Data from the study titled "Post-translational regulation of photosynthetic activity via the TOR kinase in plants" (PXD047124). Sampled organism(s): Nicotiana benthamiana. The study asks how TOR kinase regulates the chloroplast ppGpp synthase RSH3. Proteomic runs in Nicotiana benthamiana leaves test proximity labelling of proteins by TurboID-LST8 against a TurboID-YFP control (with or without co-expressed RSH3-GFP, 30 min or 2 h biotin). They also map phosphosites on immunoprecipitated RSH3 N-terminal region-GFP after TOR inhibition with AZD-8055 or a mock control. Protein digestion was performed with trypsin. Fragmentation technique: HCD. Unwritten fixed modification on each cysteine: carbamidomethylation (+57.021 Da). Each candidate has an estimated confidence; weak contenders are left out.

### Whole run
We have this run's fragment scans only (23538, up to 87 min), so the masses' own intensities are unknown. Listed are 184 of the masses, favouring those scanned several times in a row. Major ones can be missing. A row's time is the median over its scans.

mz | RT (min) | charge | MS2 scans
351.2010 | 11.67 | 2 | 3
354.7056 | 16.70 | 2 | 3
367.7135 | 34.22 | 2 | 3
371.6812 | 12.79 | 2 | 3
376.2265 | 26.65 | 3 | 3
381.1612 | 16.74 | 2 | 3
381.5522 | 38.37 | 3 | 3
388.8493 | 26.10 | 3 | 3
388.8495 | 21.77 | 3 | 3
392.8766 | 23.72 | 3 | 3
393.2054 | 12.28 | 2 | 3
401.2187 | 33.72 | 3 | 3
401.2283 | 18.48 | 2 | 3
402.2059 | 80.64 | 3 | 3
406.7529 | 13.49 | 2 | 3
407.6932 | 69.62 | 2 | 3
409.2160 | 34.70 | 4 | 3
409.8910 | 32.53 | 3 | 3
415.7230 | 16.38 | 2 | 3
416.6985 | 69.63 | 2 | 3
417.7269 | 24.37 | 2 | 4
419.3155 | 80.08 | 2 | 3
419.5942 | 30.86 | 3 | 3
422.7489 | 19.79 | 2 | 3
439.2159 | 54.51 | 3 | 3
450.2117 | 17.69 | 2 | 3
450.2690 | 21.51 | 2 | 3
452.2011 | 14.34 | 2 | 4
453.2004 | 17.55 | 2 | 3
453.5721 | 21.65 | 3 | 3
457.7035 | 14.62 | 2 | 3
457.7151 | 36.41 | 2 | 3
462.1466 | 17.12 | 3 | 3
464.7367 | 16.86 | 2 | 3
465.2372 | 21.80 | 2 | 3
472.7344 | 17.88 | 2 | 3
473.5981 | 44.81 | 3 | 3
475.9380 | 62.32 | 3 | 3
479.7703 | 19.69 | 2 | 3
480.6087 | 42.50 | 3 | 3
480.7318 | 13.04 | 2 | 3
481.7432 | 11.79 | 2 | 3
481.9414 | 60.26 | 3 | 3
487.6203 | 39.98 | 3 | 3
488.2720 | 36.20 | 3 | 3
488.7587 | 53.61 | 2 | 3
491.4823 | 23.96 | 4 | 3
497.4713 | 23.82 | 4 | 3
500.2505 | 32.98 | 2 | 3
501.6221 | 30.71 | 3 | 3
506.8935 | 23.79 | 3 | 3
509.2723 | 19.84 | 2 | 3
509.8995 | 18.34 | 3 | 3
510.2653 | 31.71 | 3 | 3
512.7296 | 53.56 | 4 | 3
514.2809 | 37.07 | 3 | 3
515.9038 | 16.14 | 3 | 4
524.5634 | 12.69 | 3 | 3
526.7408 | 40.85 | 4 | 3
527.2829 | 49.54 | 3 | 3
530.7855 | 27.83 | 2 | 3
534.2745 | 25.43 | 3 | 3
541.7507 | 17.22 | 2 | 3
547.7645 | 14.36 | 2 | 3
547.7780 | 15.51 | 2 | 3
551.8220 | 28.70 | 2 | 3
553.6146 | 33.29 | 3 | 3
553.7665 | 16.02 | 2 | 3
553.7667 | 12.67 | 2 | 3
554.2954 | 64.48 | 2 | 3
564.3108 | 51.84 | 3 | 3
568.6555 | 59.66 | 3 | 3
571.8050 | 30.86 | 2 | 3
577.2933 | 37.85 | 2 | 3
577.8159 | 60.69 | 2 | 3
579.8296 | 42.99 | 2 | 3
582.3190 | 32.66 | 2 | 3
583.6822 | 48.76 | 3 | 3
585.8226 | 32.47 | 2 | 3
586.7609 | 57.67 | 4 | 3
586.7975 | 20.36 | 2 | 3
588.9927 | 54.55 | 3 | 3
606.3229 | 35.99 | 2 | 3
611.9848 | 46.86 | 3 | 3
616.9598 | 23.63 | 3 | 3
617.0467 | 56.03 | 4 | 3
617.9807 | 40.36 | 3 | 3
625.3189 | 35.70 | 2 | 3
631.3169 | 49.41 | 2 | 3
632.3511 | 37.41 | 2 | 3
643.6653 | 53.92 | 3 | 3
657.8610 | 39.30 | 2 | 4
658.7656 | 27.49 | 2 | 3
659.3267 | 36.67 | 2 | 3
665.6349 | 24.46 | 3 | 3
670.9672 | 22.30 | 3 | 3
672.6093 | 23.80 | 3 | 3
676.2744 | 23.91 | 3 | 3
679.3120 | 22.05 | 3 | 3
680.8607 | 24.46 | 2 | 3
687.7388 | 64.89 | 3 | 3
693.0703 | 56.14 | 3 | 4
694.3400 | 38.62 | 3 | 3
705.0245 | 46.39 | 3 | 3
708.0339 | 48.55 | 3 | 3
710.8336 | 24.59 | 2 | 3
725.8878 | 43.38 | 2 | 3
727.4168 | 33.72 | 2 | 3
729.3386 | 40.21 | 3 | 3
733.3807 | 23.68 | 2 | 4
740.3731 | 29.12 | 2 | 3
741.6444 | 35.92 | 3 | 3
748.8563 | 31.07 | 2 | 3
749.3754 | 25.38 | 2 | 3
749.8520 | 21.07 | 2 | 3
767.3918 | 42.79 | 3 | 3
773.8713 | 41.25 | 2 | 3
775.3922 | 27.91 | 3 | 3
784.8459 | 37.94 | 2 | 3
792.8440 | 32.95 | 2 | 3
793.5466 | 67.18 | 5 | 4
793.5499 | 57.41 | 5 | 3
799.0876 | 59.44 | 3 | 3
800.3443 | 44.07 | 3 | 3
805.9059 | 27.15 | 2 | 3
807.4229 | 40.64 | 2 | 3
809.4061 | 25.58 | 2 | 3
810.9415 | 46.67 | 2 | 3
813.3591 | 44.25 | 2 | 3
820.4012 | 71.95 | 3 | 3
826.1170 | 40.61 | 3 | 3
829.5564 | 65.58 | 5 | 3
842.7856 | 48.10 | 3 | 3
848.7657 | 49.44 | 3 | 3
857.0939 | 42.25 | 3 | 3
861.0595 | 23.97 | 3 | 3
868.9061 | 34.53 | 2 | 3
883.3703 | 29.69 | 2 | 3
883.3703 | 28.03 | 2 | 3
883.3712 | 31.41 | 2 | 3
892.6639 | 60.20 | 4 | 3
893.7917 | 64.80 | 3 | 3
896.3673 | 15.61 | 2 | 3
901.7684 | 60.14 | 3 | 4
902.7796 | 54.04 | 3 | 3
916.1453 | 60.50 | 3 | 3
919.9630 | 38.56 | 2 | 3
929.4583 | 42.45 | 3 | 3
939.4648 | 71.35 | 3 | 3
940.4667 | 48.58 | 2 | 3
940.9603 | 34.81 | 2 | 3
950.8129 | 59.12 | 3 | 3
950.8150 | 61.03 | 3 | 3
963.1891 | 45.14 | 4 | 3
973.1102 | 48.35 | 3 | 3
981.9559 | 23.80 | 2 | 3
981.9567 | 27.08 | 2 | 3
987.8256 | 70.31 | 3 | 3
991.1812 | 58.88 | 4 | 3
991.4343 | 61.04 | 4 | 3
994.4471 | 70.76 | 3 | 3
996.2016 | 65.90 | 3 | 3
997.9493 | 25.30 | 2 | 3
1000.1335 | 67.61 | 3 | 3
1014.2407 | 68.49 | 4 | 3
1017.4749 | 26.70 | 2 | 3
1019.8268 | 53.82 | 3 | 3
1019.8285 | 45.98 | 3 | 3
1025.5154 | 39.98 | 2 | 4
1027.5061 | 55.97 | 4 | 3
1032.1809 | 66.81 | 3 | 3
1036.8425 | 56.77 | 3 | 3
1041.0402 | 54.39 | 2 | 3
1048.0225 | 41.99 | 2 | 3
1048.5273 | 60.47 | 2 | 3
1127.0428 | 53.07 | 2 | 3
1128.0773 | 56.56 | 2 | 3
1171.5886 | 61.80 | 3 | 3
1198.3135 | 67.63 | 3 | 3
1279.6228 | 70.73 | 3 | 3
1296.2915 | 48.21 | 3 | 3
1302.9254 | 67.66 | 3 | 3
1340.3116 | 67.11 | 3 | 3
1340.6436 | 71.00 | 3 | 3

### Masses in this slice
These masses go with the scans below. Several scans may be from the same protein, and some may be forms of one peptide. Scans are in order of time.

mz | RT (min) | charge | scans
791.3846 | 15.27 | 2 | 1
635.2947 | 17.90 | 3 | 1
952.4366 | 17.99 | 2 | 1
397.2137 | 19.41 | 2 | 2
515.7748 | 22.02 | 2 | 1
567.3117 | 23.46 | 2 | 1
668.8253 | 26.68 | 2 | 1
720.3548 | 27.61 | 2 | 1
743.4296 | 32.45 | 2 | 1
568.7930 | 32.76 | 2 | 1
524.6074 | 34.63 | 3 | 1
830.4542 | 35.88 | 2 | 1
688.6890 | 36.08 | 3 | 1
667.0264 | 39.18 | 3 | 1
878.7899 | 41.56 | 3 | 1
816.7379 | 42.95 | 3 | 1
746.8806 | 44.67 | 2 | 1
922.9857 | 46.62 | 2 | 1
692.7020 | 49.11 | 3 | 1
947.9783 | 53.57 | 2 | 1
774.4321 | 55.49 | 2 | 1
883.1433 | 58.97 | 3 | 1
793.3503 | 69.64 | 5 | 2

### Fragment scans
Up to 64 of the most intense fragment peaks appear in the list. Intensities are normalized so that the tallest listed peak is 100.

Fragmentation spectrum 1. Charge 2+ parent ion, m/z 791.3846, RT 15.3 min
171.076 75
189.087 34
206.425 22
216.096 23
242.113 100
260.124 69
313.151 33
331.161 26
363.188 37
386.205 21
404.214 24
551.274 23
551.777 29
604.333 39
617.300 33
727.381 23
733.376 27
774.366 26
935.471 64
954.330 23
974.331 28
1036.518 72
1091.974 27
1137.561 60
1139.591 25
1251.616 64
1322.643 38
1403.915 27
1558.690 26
Peak assignments:
404.214 y3
604.333 y5
733.376 y6
935.471 y8
1036.518 y9
1137.561 y10
1251.616 y11
1322.643 y12
189.087 b2
260.124 b3
331.161 b4
386.205 y3-H2O
617.300 y11-H2O^2
171.076 b2-H2O
242.113 b3-H2O
313.151 b4-H2O
216.096 internal NT
ID: STAANTTTTESLEQK
How sure: 99%
Source protein: Uncharacterized protein LOC104243908 (LOC104243908, A0A1U7YFB0, Nicotiana sylvestris)

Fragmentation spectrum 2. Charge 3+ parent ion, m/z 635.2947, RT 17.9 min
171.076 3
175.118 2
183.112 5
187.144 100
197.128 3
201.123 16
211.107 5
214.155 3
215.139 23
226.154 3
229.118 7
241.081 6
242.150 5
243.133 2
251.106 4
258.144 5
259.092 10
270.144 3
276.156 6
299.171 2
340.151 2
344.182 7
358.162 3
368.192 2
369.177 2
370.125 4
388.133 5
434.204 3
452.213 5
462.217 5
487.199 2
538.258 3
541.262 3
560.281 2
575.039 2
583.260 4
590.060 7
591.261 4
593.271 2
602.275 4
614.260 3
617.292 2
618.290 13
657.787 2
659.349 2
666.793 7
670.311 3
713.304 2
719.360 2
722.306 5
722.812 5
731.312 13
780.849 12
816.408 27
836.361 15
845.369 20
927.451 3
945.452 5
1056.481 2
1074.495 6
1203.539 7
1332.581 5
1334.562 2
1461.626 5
Peak assignments:
276.156 y2
462.217 y4
591.261 y5
719.360 y6
816.408 y7
945.452 y8
1074.495 y9
1203.539 y10
602.275 y10^2
1332.581 y11
666.793 y11^2
1461.626 y12
731.312 y12^2
780.849 y13^2
845.369 y14^2
215.139 b2
344.182 b3
258.144 y2-H2O
1056.481 y9-H2O
593.271 y10-H2O^2
657.787 y11-H2O^2
722.306 y12-H2O^2
836.361 y14-H2O^2
197.128 b2-H2O
187.144 a2
201.123 internal EV-CO
211.107 internal EV-H2O
226.154 internal PK
229.118 internal EV
241.081 internal EE-H2O
243.133 internal IE
259.092 internal EE
340.151 internal EVE-H2O
358.162 internal EVE
370.125 internal EEE-H2O
388.133 internal EEE
541.262 internal PKEGE
722.812 y12-H2O^2 iso1
ID: TIEVEEEEEPKEGEEK
How sure: 99%
Source protein: Heat shock protein 81-1-like (LOC104218452, A0A1U7VZ16, Nicotiana sylvestris)

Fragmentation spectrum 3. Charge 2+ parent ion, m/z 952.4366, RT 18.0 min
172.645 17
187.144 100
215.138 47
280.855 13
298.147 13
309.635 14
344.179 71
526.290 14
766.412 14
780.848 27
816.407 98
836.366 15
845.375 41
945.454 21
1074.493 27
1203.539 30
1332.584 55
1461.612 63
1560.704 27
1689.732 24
Same neutral mass as scan 2, at another charge and at about the same time. The peaks in common include that scan's y7, y8, y9, y10, y11, y12, y13^2 and y14^2.
Peak assignments:
816.407 y7
945.454 y8
1074.493 y9
1203.539 y10
1332.584 y11
1461.612 y12
1560.704 y13
780.848 y13^2
1689.732 y14
845.375 y14^2
215.138 b2
344.179 b3
836.366 y14-H2O^2
187.144 a2
ID: TIEVEEEEEPKEGEEK
How sure: 99%
Source protein: Heat shock protein 81-1-like (LOC104218452, A0A1U7VZ16, Nicotiana sylvestris)

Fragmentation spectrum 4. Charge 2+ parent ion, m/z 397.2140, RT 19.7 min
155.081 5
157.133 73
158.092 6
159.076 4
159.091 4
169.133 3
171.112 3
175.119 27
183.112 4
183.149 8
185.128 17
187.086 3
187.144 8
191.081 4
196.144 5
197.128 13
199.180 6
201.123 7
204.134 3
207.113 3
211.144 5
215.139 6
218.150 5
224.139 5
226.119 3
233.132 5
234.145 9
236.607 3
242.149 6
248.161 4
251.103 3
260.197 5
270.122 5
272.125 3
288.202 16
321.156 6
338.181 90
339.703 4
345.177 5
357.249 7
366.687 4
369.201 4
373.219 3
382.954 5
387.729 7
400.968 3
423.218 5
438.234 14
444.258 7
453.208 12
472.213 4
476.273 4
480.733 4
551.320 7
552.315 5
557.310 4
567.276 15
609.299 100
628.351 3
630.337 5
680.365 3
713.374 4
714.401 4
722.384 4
Peak assignments:
175.119 y1
338.181 y2
453.208 y3
609.299 y5
722.384 y6
185.128 b2
242.149 b3
158.092 y1-NH3
321.156 y2-NH3
224.139 b3-H2O
438.234 b5-H2O
157.133 a2
171.112 internal LG
272.125 internal GVD
ID: ALGVDYR
How sure: 99%
Source protein: Dihydrolipoyl dehydrogenase (LOC104240233, A0A1U7XQY7, Nicotiana sylvestris)

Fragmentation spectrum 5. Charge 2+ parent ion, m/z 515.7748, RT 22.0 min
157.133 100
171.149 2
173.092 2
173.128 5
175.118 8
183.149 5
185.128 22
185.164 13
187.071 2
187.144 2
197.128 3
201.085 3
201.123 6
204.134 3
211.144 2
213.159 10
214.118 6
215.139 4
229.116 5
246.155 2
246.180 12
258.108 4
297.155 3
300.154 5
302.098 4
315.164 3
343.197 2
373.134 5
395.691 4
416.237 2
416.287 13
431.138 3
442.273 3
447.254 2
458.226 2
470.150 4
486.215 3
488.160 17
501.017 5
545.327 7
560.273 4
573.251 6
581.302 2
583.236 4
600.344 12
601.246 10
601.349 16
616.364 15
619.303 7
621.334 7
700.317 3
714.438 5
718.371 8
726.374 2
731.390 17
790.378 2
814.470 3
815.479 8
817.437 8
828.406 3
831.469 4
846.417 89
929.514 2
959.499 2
Peak assignments:
246.180 y2
416.287 y4
545.327 y5
616.364 y6
731.390 y7
846.417 y8
959.499 y9
185.128 b2
300.154 b3
486.215 b5
828.406 y8-H2O
157.133 a2
458.226 a5
173.092 internal AE-CO
185.164 internal IV-CO
187.071 internal DA
201.085 internal AE
201.123 internal ID-CO
213.159 internal IV
229.116 internal ID
258.108 internal AEG
302.098 internal DDA
373.134 internal DAEG
431.138 internal DDAE
ID: AIDDAEGIVK
How sure: 70%
Alternatives: AIDDAEGLVK, 30%
Source protein: Dihydrolipoyl dehydrogenase (LOC104240233, A0A1U7XQY7, Nicotiana sylvestris)

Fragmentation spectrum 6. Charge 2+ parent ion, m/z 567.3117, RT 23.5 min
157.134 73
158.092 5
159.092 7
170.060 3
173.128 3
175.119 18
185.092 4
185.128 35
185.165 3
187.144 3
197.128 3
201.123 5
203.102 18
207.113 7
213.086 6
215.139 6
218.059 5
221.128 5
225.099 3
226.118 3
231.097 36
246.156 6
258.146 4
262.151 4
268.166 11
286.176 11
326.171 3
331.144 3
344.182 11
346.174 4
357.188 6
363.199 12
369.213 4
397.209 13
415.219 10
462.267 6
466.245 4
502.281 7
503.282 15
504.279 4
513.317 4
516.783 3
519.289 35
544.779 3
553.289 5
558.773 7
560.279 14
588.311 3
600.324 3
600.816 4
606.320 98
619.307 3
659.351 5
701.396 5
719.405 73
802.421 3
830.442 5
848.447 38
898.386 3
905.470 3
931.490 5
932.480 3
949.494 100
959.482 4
Peak assignments:
175.119 y1
262.151 y2
363.199 y3
462.267 y4
519.289 y5
606.320 y6
719.405 y7
848.447 y8
949.494 y9
185.128 b2
286.176 b3
415.219 b4
158.092 y1-NH3
346.174 y3-NH3
588.311 y6-H2O
701.396 y7-H2O
830.442 y8-H2O
931.490 y9-H2O
466.245 y9-H2O^2
268.166 b3-H2O
397.209 b4-H2O
157.134 a2
173.128 internal LS-CO
187.144 internal IT-CO
197.128 internal IT-H2O
201.123 internal LS
203.102 internal TE-CO
213.086 internal TE-H2O
215.139 internal IT
231.097 internal TE
258.146 internal LSG
326.171 internal ITE-H2O
344.182 internal ITE
ID: AITELSGVTSR
How sure: 99%
Source protein: Coatomer subunit gamma (LOC104246704, A0A1U7YPW1, Nicotiana sylvestris)

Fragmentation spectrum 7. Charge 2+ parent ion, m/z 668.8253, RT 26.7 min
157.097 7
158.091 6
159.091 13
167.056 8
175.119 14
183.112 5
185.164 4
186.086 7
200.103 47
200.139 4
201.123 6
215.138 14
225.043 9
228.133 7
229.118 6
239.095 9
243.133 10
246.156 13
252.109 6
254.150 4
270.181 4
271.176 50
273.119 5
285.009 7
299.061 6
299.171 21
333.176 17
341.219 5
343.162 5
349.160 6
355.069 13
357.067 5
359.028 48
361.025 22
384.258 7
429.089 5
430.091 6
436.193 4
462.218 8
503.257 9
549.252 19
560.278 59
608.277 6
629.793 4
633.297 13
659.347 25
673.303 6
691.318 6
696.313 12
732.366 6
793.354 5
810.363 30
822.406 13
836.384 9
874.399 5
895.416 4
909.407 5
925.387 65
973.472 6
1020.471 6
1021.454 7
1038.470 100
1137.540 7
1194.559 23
Peak assignments:
333.176 y3
462.218 y4
549.252 y5
696.313 y6
810.363 y7
925.387 y8
1038.470 y9
1137.540 y10
1194.559 y11
633.297 y12^2
200.103 b3
299.171 b4
1021.454 y9-NH3
271.176 a4
157.097 internal GV
201.123 internal LD-CO
228.133 internal AGV
229.118 internal LD
270.181 internal GVL
341.219 internal AGVL
343.162 internal LDN
ID: AAGVLDNFSEGEK
How sure: 99%
Source protein: Uncharacterized protein LOC104221988 (LOC104221988, A0A1U7VYL5, Nicotiana sylvestris)

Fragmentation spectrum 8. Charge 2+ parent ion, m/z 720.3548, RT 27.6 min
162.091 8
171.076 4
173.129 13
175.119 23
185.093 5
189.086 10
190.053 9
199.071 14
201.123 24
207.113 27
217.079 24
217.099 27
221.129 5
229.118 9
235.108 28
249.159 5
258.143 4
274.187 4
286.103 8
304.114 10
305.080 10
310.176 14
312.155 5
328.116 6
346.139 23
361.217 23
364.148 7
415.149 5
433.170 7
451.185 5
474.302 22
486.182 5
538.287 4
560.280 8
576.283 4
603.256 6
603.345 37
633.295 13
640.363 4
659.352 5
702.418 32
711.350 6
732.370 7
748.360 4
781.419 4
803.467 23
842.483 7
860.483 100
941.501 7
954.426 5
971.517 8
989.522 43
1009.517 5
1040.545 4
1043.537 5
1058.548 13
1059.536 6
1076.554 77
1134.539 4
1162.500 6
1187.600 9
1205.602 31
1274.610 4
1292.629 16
Peak assignments:
175.119 y1
274.187 y2
361.217 y3
474.302 y4
603.345 y5
702.418 y6
803.467 y7
860.483 y8
989.522 y9
1076.554 y10
1205.602 y11
1292.629 y12
235.108 b2
364.148 b3
451.185 b4
842.483 y8-H2O
971.517 y9-H2O
1058.548 y10-H2O
1059.536 y10-NH3
1187.600 y11-H2O
1274.610 y12-H2O
217.099 b2-H2O
346.139 b3-H2O
433.170 b4-H2O
207.113 a2
711.350 precursor-H2O^2
173.129 internal TV-CO
201.123 internal TV
229.118 internal VE
258.143 internal GTV
286.103 internal SES-H2O
304.114 internal SES
ID: FSESEGTVELSVR
How sure: 99%
Source protein: Uncharacterized protein LOC104243908 (LOC104243908, A0A1U7YFB0, Nicotiana sylvestris)

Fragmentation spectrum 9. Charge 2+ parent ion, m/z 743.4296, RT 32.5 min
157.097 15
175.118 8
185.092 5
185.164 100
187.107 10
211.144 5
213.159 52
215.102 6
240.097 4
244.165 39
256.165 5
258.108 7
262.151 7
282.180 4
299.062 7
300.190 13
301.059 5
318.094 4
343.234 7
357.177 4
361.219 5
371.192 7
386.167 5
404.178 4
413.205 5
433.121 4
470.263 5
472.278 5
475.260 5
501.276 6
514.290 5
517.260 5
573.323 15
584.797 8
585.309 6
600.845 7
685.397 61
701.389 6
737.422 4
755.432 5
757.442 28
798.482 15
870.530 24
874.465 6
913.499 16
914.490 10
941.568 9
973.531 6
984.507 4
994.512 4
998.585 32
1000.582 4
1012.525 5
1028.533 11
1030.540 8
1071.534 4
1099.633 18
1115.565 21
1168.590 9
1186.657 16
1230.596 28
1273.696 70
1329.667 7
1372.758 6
Peak assignments:
244.165 y2
343.234 y3
472.278 y4
573.323 y5
757.442 y7
870.530 y8
941.568 y9
998.585 y10
1099.633 y11
1186.657 y12
1273.696 y13
1372.758 y14
213.159 b2
300.190 b3
282.180 b3-H2O
470.263 b5-H2O
185.164 a2
187.107 internal VS
256.165 internal ALA
ID: IVSSTGALALTEVPK
How sure: 99%
Source protein: Dihydrolipoyl dehydrogenase (LOC104240233, A0A1U7XQY7, Nicotiana sylvestris)

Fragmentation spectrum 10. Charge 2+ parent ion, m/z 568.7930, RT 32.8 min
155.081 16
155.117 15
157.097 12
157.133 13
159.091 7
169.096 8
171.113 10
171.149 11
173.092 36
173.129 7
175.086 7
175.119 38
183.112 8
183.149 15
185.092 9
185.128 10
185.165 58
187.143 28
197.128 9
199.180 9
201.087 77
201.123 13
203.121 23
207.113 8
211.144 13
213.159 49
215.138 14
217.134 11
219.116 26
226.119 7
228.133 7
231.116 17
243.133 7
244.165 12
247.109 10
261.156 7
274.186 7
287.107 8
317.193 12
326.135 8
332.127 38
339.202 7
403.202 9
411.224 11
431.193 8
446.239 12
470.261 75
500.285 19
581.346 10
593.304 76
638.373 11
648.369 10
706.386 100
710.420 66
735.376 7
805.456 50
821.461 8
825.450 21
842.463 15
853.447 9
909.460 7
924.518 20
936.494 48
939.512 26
Peak assignments:
175.119 y1
317.193 y3
446.239 y4
593.304 y5
706.386 y6
805.456 y7
936.494 y8
201.087 b2
332.127 b3
431.193 b4
173.092 a2
403.202 a4
ID: AEMVIFEAAR
How sure: 99%
Source protein: Coatomer subunit gamma (LOC104246704, A0A1U7YPW1, Nicotiana sylvestris)
Probable co-eluting peptide: VLVDPIPEVR [z=2] - b2 213.159, y2 274.186, y4 500.285, y6 710.420, y7 825.450, y8 924.518

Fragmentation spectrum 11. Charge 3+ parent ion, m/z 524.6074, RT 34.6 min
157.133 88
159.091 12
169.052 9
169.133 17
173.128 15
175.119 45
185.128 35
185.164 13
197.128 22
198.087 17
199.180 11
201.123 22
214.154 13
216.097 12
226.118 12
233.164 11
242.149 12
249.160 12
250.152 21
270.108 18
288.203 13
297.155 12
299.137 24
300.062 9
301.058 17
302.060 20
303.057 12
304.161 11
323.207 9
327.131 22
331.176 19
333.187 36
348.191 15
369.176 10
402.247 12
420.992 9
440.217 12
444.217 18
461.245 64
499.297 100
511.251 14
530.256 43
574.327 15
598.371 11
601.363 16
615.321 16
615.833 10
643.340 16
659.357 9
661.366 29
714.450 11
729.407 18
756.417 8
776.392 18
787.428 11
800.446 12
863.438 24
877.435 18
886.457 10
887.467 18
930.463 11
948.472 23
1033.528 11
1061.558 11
Peak assignments:
175.119 y1
333.187 y3
461.245 y4
574.327 y5
661.366 y6
776.392 y7
877.435 y8
948.472 y9
1061.558 y10
185.128 b2
348.191 b3
511.251 b4
444.217 y4-NH3
930.463 y9-H2O
157.133 a2
440.217 internal IYY
ID: AIYYLATDSLQSAR
How sure: 99%
Source protein: Heat shock protein 81-1-like (LOC104218452, A0A1U7VZ16, Nicotiana sylvestris)

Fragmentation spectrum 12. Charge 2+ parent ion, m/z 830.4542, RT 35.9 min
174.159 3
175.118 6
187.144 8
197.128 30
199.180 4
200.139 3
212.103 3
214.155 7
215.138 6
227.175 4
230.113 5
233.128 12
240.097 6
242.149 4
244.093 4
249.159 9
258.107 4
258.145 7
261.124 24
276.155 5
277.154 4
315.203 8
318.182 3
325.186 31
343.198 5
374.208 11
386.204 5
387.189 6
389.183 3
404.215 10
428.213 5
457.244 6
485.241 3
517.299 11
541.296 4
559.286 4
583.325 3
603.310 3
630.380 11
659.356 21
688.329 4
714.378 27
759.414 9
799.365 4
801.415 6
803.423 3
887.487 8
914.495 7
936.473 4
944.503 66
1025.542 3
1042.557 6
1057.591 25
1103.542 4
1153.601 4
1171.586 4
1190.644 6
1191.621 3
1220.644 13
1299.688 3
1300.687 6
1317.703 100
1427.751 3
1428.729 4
Peak assignments:
276.155 y2
404.215 y3
517.299 y4
630.380 y5
759.414 y6
887.487 y7
944.503 y8
1057.591 y9
1220.644 y10
1317.703 y11
659.356 y11^2
215.138 b2
343.198 b3
603.310 b5
258.145 y2-H2O
386.204 y3-H2O
387.189 y3-NH3
1299.688 y11-H2O
1300.687 y11-NH3
1427.751 y12-H2O
1428.729 y12-NH3
714.378 y12-H2O^2
197.128 b2-H2O
325.186 b3-H2O
187.144 a2
315.203 a3
199.180 internal LL-CO
212.103 internal TQ-H2O
214.155 internal LQ-CO
227.175 internal LL
230.113 internal TQ
233.128 internal PY-CO
240.097 internal QE-H2O
242.149 internal LQ
249.159 internal YI-CO
258.107 internal QE
261.124 internal PY
277.154 internal YI
374.208 internal PYI
389.183 internal QPY
428.213 internal IGQE
559.286 internal PYIGQ
688.329 internal PYIGQE
ID: LTQPYIGQELLQEK
How sure: 99%
Source protein: 4-alpha-glucanotransferase DPE2 (LOC107798208, A0AC58TLN6, Nicotiana tabacum)

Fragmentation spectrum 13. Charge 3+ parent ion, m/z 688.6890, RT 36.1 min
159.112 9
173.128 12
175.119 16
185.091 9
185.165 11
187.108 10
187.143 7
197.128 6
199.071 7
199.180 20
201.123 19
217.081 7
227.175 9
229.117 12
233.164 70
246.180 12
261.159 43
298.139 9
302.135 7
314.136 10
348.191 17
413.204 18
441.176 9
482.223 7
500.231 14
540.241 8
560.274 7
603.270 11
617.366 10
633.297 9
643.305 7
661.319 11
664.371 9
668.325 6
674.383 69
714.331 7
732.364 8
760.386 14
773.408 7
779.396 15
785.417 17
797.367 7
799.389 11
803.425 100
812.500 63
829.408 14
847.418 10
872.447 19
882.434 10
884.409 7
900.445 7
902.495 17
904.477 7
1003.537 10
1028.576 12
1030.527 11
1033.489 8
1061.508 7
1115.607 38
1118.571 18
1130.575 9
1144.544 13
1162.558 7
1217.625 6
Peak assignments:
246.180 y2
173.128 y3^2
617.366 y6
674.383 y7
803.425 y8
902.495 y9
1003.537 y10
1118.571 y11
1217.625 y12
261.159 b2
348.191 b3
661.319 b6
760.386 b7
847.418 b8
1061.508 b10
1162.558 b11
785.417 y8-H2O
643.305 b6-H2O
829.408 b8-H2O
1144.544 b11-H2O
233.164 a2
159.112 internal VS-CO
185.091 internal SP
187.108 internal VS
199.071 internal SE-H2O
201.123 internal LS
217.081 internal SE
229.117 internal EV
302.135 internal SVD
314.136 internal PSE
413.204 internal PSEV
500.231 internal PSEVS
ID: FLSPSEVSVDTVEGGNTVVK
How sure: 99%
Source protein: Dihydrolipoyl dehydrogenase (LOC104240233, A0A1U7XQY7, Nicotiana sylvestris)

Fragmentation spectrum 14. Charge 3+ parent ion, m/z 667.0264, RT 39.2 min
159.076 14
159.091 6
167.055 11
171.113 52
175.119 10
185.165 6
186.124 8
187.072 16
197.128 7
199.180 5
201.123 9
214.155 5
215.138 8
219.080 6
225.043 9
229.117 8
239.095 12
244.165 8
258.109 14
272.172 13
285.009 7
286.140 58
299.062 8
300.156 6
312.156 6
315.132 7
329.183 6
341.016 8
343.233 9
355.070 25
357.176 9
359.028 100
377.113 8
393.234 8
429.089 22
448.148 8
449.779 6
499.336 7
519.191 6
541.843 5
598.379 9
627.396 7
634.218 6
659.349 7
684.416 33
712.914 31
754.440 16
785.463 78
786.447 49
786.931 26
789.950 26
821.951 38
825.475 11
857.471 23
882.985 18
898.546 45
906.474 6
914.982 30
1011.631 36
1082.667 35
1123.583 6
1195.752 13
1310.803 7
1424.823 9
Peak assignments:
343.233 y3
499.336 y4
627.396 y5
684.416 y6
785.463 y7
393.234 y7^2
898.546 y8
449.779 y8^2
1011.631 y9
1082.667 y10
541.843 y10^2
1195.752 y11
598.379 y11^2
1424.823 y13
712.914 y13^2
821.951 y15^2
857.471 y16^2
914.982 y17^2
171.113 b2
286.140 b3
357.176 b4
789.950 y15-CH4SO^2
825.475 y16-CH4SO^2
882.985 y17-CH4SO^2
906.474 y17-NH3^2
329.183 a4
159.076 internal TG
187.072 internal DA
197.128 internal PV
201.123 internal LD-CO
215.138 internal IT
219.080 internal AM[Oxidation]
229.117 internal LD
258.109 internal DAA
300.156 internal LDA
377.113 internal M[Oxidation]ND
448.148 internal AM[Oxidation]ND
ID: GLDAAM[Oxidation]NDLALITGQRPVK
How sure: 99%
Source protein: Large ribosomal subunit protein uL5c (LOC104230889, A0A1U7WU21, Nicotiana sylvestris)

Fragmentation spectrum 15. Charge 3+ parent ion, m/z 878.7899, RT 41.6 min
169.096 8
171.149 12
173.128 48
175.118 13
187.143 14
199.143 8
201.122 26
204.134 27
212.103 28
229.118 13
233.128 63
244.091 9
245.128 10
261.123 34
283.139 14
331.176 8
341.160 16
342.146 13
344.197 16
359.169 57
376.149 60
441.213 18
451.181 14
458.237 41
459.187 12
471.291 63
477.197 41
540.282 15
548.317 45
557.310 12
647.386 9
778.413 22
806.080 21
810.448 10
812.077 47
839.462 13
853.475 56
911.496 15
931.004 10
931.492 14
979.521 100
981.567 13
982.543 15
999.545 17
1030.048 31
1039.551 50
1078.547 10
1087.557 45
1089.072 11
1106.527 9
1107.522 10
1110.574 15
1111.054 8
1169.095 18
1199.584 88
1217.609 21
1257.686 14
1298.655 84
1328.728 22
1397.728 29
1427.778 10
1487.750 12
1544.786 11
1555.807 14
Peak assignments:
204.134 y2
471.291 y5
853.475 y9
981.567 y10
1257.686 y12
1328.728 y13
1427.778 y14
931.004 y18^2
979.521 y19^2
1030.048 y20^2
1087.557 y21^2
1169.095 y22^2
1217.609 y23^2
812.077 y23^3
201.122 b2
1078.547 y21-H2O^2
173.128 a2
283.139 internal PGQ
376.149 internal PYD
477.197 internal PYDT
ID: SLPYDTPGQTFVAFEKPEGVPAVGK
How sure: 99%
Source protein: a variant or close relative of Coatomer subunit gamma (LOC104246704, A0A1U7YPW1, Nicotiana sylvestris)

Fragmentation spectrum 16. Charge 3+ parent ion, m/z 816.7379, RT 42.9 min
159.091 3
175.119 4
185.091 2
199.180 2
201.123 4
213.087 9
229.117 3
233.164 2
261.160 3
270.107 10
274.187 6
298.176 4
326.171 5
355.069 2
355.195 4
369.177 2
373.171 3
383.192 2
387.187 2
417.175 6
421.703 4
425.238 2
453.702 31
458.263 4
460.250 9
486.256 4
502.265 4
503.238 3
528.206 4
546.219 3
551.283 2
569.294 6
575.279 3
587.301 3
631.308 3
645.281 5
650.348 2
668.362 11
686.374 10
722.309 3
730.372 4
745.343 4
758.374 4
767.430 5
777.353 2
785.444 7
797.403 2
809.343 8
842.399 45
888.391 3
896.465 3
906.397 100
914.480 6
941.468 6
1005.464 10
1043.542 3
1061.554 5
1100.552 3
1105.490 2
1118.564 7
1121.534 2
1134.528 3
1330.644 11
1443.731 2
Peak assignments:
175.119 y1
274.187 y2
460.250 y4
575.279 y5
722.309 y6
809.343 y7
906.397 y8
453.702 y8^2
1005.464 y9
503.238 y9^2
387.187 b4
486.256 b5
587.301 b6
686.374 b7
785.444 b8
914.480 b9
1061.554 b10
1118.564 b11
1330.644 b13
1443.731 b14
745.343 y7-CH4SO
842.399 y8-CH4SO
888.391 y8-H2O
421.703 y8-CH4SO^2
941.468 y9-CH4SO
369.177 b4-H2O
569.294 b6-H2O
668.362 b7-H2O
767.430 b8-H2O
896.465 b9-H2O
1043.542 b10-H2O
1100.552 b11-H2O
458.263 a5
185.091 internal PS
201.123 internal VT
213.087 internal PD
229.117 internal EV
270.107 internal GPD
326.171 internal PDI
373.171 internal GSEV
383.192 internal GPDI
417.175 internal FGPD
425.238 internal PDIV
ID: LGSEVTVVEFGPDIVPSM[Oxidation]DGEVR
How sure: 99%
Source protein: Dihydrolipoyl dehydrogenase (LOC104240233, A0A1U7XQY7, Nicotiana sylvestris)

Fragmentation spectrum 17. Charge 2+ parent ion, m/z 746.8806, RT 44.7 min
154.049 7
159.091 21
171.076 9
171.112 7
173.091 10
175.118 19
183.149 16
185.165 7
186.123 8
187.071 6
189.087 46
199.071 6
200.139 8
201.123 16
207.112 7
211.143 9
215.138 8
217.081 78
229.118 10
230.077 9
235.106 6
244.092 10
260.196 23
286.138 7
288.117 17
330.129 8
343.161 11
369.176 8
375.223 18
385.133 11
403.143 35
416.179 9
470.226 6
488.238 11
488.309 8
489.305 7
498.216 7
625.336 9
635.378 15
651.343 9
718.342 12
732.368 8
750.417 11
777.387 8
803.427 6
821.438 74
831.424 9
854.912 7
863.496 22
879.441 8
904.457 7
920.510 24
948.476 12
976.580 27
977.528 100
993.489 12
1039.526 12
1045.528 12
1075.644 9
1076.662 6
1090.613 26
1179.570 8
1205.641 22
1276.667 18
Peak assignments:
260.196 y2
375.223 y3
488.309 y4
635.378 y5
821.438 y7
920.510 y8
977.528 y9
1090.613 y10
1205.641 y11
1276.667 y12
217.081 b2
288.117 b3
403.143 b4
803.427 y7-H2O
199.071 b2-H2O
385.133 b4-H2O
498.216 b5-H2O
189.087 a2
171.112 internal LG
187.071 internal AD
201.123 internal DL-CO
229.118 internal DL
286.138 internal DLG
343.161 internal GVGE
ID: SEADLGVGEFLDLK
How sure: 99%
Source protein: 4-alpha-glucanotransferase DPE2 (LOC107798208, A0AC58TLN6, Nicotiana tabacum)

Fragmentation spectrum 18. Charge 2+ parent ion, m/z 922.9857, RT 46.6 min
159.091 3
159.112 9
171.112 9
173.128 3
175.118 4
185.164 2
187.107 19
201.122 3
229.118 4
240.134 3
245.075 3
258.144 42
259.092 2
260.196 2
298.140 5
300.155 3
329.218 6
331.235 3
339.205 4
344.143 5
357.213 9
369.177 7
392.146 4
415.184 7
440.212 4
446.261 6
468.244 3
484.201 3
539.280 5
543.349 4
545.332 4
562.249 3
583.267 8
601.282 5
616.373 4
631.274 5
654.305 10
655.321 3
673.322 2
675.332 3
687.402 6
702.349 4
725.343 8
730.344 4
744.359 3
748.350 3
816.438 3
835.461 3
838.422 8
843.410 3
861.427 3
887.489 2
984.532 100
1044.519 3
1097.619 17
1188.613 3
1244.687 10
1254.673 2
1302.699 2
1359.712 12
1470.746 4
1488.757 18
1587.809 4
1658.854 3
Peak assignments:
260.196 y2
331.235 y3
446.261 y4
545.332 y5
616.373 y6
687.402 y7
816.438 y8
887.489 y9
984.532 y10
1097.619 y11
1244.687 y12
1359.712 y13
1488.757 y14
1587.809 y15
1658.854 y16
187.107 b2
258.144 b3
357.213 b4
601.282 b6
748.350 b7
861.427 b8
1470.746 y14-H2O
240.134 b3-H2O
339.205 b4-H2O
468.244 b5-H2O
583.267 b6-H2O
730.344 b7-H2O
159.112 a2
329.218 a4
171.112 internal VA
201.122 internal VE-CO
229.118 internal VE
245.075 internal ED
298.140 internal PAE
300.155 internal AVE
344.143 internal VED
369.177 internal PAEA
392.146 internal EDF
415.184 internal AVED
440.212 internal PAEAA
539.280 internal PAEAAV
ID: SVAVEDFLPAEAAVDAIK
How sure: 99%
Source protein: inorganic diphosphatase (LOC104229933, A0A1U7X3C1, Nicotiana sylvestris)

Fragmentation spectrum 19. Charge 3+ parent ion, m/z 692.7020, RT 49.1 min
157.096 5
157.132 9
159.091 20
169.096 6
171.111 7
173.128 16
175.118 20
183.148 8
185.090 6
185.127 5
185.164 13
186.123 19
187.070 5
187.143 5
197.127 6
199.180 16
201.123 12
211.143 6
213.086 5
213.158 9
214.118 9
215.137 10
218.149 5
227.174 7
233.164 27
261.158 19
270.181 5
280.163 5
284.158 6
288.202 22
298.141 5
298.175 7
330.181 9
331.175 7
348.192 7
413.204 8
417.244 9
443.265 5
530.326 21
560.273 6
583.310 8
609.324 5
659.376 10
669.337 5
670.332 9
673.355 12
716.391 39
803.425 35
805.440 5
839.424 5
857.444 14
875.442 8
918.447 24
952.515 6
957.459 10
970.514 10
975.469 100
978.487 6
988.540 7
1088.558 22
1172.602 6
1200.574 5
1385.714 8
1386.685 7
Peak assignments:
175.118 y1
288.202 y2
417.244 y3
530.326 y4
659.376 y5
716.391 y6
803.425 y7
918.447 y8
975.469 y9
1088.558 y10
1385.714 y13
261.158 b2
348.192 b3
875.442 b8
988.540 b9
957.459 y9-H2O
330.181 b3-H2O
443.265 b4-H2O
673.355 b6-H2O
857.444 b8-H2O
970.514 b9-H2O
233.164 a2
157.096 internal PS-CO
171.111 internal LG
173.128 internal LS-CO
185.090 internal PS
187.070 internal GE
187.143 internal LT-CO
197.127 internal LT-H2O
199.180 internal LL-CO
201.123 internal LS
215.137 internal LT
227.174 internal LL
280.163 internal PSL-H2O
298.175 internal PSL
583.310 internal PSLLGD
ID: FLSLTEPSLLGDSGELEIR
How sure: 99%
Source protein: Heat shock protein 81-1-like (LOC104218452, A0A1U7VZ16, Nicotiana sylvestris)

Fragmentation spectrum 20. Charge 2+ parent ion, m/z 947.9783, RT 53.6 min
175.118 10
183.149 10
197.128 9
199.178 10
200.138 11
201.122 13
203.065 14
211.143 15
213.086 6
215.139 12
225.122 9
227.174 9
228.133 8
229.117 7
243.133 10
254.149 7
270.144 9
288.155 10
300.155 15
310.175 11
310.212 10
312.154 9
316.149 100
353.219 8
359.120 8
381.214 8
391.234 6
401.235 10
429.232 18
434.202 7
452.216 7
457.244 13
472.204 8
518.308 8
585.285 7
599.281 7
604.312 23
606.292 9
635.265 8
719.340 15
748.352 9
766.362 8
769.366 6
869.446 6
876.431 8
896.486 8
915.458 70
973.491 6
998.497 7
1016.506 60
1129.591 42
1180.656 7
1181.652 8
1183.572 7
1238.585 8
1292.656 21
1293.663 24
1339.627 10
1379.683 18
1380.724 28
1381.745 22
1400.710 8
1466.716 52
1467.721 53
Peak assignments:
310.175 y2
457.244 y3
604.312 y4
719.340 y5
915.458 y7
1016.506 y8
1129.591 y9
1292.656 y10
1379.683 y11
1466.716 y12
203.065 b2
316.149 b3
429.232 b4
766.362 b7
998.497 y8-H2O
585.285 b6-H2O
748.352 b7-H2O
288.155 a3
401.235 a4
197.128 internal PV
199.178 internal LI-CO
201.122 internal IS
215.139 internal IT
227.174 internal LI
229.117 internal DL
312.154 internal PVD
606.292 internal PVDFF
1293.663 y10 iso1
1467.721 y12 iso1
ID: SDLISSYITPVDFFYK
How sure: 99%
Source protein: Sulfite oxidase (LOC104232992, A0A1U7X1B1, Nicotiana sylvestris)

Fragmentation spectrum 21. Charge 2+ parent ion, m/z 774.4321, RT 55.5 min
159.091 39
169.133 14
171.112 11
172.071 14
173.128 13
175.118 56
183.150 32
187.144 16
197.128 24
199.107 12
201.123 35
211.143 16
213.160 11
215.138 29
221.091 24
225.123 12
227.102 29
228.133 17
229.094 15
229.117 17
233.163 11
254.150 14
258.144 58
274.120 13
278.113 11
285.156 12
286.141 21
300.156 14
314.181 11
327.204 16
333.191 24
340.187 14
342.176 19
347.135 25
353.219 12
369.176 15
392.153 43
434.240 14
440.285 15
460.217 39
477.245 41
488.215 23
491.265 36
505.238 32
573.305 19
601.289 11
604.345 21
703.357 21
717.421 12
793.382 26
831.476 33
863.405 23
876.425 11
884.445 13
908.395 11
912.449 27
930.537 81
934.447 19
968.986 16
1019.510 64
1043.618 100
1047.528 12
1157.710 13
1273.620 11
Peak assignments:
333.191 y2
434.240 y3
491.265 y4
604.345 y5
717.421 y6
831.476 y7
930.537 y8
1043.618 y9
221.091 b2
278.113 b3
392.153 b4
505.238 b5
488.215 b5-NH3
601.289 b6-NH3
477.245 a5
229.094 internal GGN
285.156 internal GNI
327.204 internal IVN
342.176 internal GGNI
440.285 internal NIIV
159.091 W immonium
ID: YGGNIIVNLIGTWK
How sure: 99%
Source protein: Protein transport protein Sec61 subunit alpha (LOC104247866, A0A1U7YJZ0, Nicotiana sylvestris)

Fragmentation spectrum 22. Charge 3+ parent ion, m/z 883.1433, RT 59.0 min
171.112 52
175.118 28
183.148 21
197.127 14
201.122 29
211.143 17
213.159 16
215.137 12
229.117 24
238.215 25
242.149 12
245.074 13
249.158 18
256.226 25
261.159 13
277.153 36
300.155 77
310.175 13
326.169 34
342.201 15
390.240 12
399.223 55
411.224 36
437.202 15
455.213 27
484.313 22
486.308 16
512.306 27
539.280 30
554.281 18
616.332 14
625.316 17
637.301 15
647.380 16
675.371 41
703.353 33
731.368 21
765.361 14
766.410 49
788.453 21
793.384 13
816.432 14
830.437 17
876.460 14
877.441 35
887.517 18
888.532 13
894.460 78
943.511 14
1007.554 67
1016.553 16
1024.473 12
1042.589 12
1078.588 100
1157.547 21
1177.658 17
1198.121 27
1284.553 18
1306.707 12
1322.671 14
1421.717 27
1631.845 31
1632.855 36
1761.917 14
Peak assignments:
310.175 y2
411.224 y3
539.280 y4
766.410 y6
894.460 y7
1007.554 y8
1078.588 y9
1177.658 y10
1306.707 y11
1421.717 y12
1631.845 y14
816.432 y14^2
171.112 b2
300.155 b3
399.223 b4
512.306 b5
675.371 b6
788.453 b7
887.517 b8
1016.553 b9
876.460 y7-H2O
877.441 y7-NH3
484.313 a5
183.148 internal PI-CO
201.122 internal EV-CO
211.143 internal PI
213.159 internal VL
229.117 internal EV
242.149 internal IQ
245.074 internal DE
249.158 internal LY-CO
277.153 internal LY
326.169 internal VEP
342.201 internal IEV
390.240 internal LYL
455.213 internal EPID
554.281 internal PIDEV
625.316 internal PIDEVA
1632.855 y14 iso1
ID: GIEVLYLVEPIDEVAIQNLQTYK
How sure: 99%
Source protein: Heat shock protein 81-1-like (LOC104218452, A0A1U7VZ16, Nicotiana sylvestris)

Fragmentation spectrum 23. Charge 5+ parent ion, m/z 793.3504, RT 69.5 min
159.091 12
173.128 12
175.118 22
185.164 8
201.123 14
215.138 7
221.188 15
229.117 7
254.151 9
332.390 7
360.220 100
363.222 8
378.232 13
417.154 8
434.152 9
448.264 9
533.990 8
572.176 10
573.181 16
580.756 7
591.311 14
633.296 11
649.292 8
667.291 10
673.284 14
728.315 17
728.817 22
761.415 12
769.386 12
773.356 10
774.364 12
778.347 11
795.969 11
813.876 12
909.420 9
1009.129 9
Peak assignments: no ion series assigned
ID: none found

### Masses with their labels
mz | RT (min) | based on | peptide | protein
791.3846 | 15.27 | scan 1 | STAANTTTTESLEQK | Uncharacterized protein LOC104243908 (A0A1U7YFB0)
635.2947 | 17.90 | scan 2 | TIEVEEEEEPKEGEEK | Heat shock protein 81-1-like (A0A1U7VZ16)
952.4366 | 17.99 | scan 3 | TIEVEEEEEPKEGEEK | Heat shock protein 81-1-like (A0A1U7VZ16)
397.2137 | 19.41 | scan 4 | ALGVDYR | Dihydrolipoyl dehydrogenase (A0A1U7XQY7)
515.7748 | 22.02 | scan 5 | AIDDAEGIVK (I or L uncertain) | Dihydrolipoyl dehydrogenase (A0A1U7XQY7)
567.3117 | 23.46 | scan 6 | AITELSGVTSR | Coatomer subunit gamma (A0A1U7YPW1)
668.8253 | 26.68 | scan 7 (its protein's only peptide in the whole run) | AAGVLDNFSEGEK | Uncharacterized protein LOC104221988 (A0A1U7VYL5) (rests on one peptide)
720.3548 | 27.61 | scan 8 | FSESEGTVELSVR | Uncharacterized protein LOC104243908 (A0A1U7YFB0)
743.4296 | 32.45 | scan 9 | IVSSTGALALTEVPK | Dihydrolipoyl dehydrogenase (A0A1U7XQY7)
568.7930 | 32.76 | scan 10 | AEMVIFEAAR | Coatomer subunit gamma (A0A1U7YPW1)
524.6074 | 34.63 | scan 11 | AIYYLATDSLQSAR | Heat shock protein 81-1-like (A0A1U7VZ16)
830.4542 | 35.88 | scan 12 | LTQPYIGQELLQEK | 4-alpha-glucanotransferase DPE2 (A0AC58TLN6)
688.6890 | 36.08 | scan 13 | FLSPSEVSVDTVEGGNTVVK | Dihydrolipoyl dehydrogenase (A0A1U7XQY7)
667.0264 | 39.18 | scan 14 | GLDAAM[Oxidation]NDLALITGQRPVK | Large ribosomal subunit protein uL5c (A0A1U7WU21)
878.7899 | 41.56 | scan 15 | SLPYDTPGQTFVAFEKPEGVPAVGK | a variant or close relative of Coatomer subunit gamma (A0A1U7YPW1)
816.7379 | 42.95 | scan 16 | LGSEVTVVEFGPDIVPSM[Oxidation]DGEVR | Dihydrolipoyl dehydrogenase (A0A1U7XQY7)
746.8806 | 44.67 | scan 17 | SEADLGVGEFLDLK | 4-alpha-glucanotransferase DPE2 (A0AC58TLN6)
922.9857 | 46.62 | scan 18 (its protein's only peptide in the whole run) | SVAVEDFLPAEAAVDAIK | inorganic diphosphatase (A0A1U7X3C1) (rests on one peptide)
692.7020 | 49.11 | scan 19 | FLSLTEPSLLGDSGELEIR | Heat shock protein 81-1-like (A0A1U7VZ16)
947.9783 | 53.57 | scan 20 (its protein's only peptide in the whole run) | SDLISSYITPVDFFYK | Sulfite oxidase (A0A1U7X1B1) (rests on one peptide)
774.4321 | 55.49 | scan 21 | YGGNIIVNLIGTWK | Protein transport protein Sec61 subunit alpha (A0A1U7YJZ0)
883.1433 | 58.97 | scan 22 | GIEVLYLVEPIDEVAIQNLQTYK | Heat shock protein 81-1-like (A0A1U7VZ16)
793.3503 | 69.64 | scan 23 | no label | -

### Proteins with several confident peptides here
- Scans 1 and 8: 2 peptides of Uncharacterized protein LOC104243908 (LOC104243908, A0A1U7YFB0, Nicotiana sylvestris). These scans cover residues 19-33 and 41-53 of its 352 residues.
- Scans 2, 3, 11, 19 and 22: 4 peptides of Heat shock protein 81-1-like (LOC104218452, A0A1U7VZ16, Nicotiana sylvestris). These scans cover residues 129-147, 304-319, 545-558 and 570-592 of its 798 residues.
- Scans 4, 5, 9, 13 and 16: 5 peptides of Dihydrolipoyl dehydrogenase (LOC104240233, A0A1U7XQY7, Nicotiana sylvestris). These scans cover residues 154-173, 198-212, 233-255, 407-413 and 427-436 of its 504 residues.
- Scans 6, 10 and 15: 3 peptides of Coatomer subunit gamma (LOC104246704, A0A1U7YPW1, Nicotiana sylvestris) or of its close relatives.
- Scans 12 and 17: 2 peptides of 4-alpha-glucanotransferase DPE2 (LOC107798208, A0AC58TLN6, Nicotiana tabacum). These scans cover residues 277-290 and 603-616 of its 966 residues.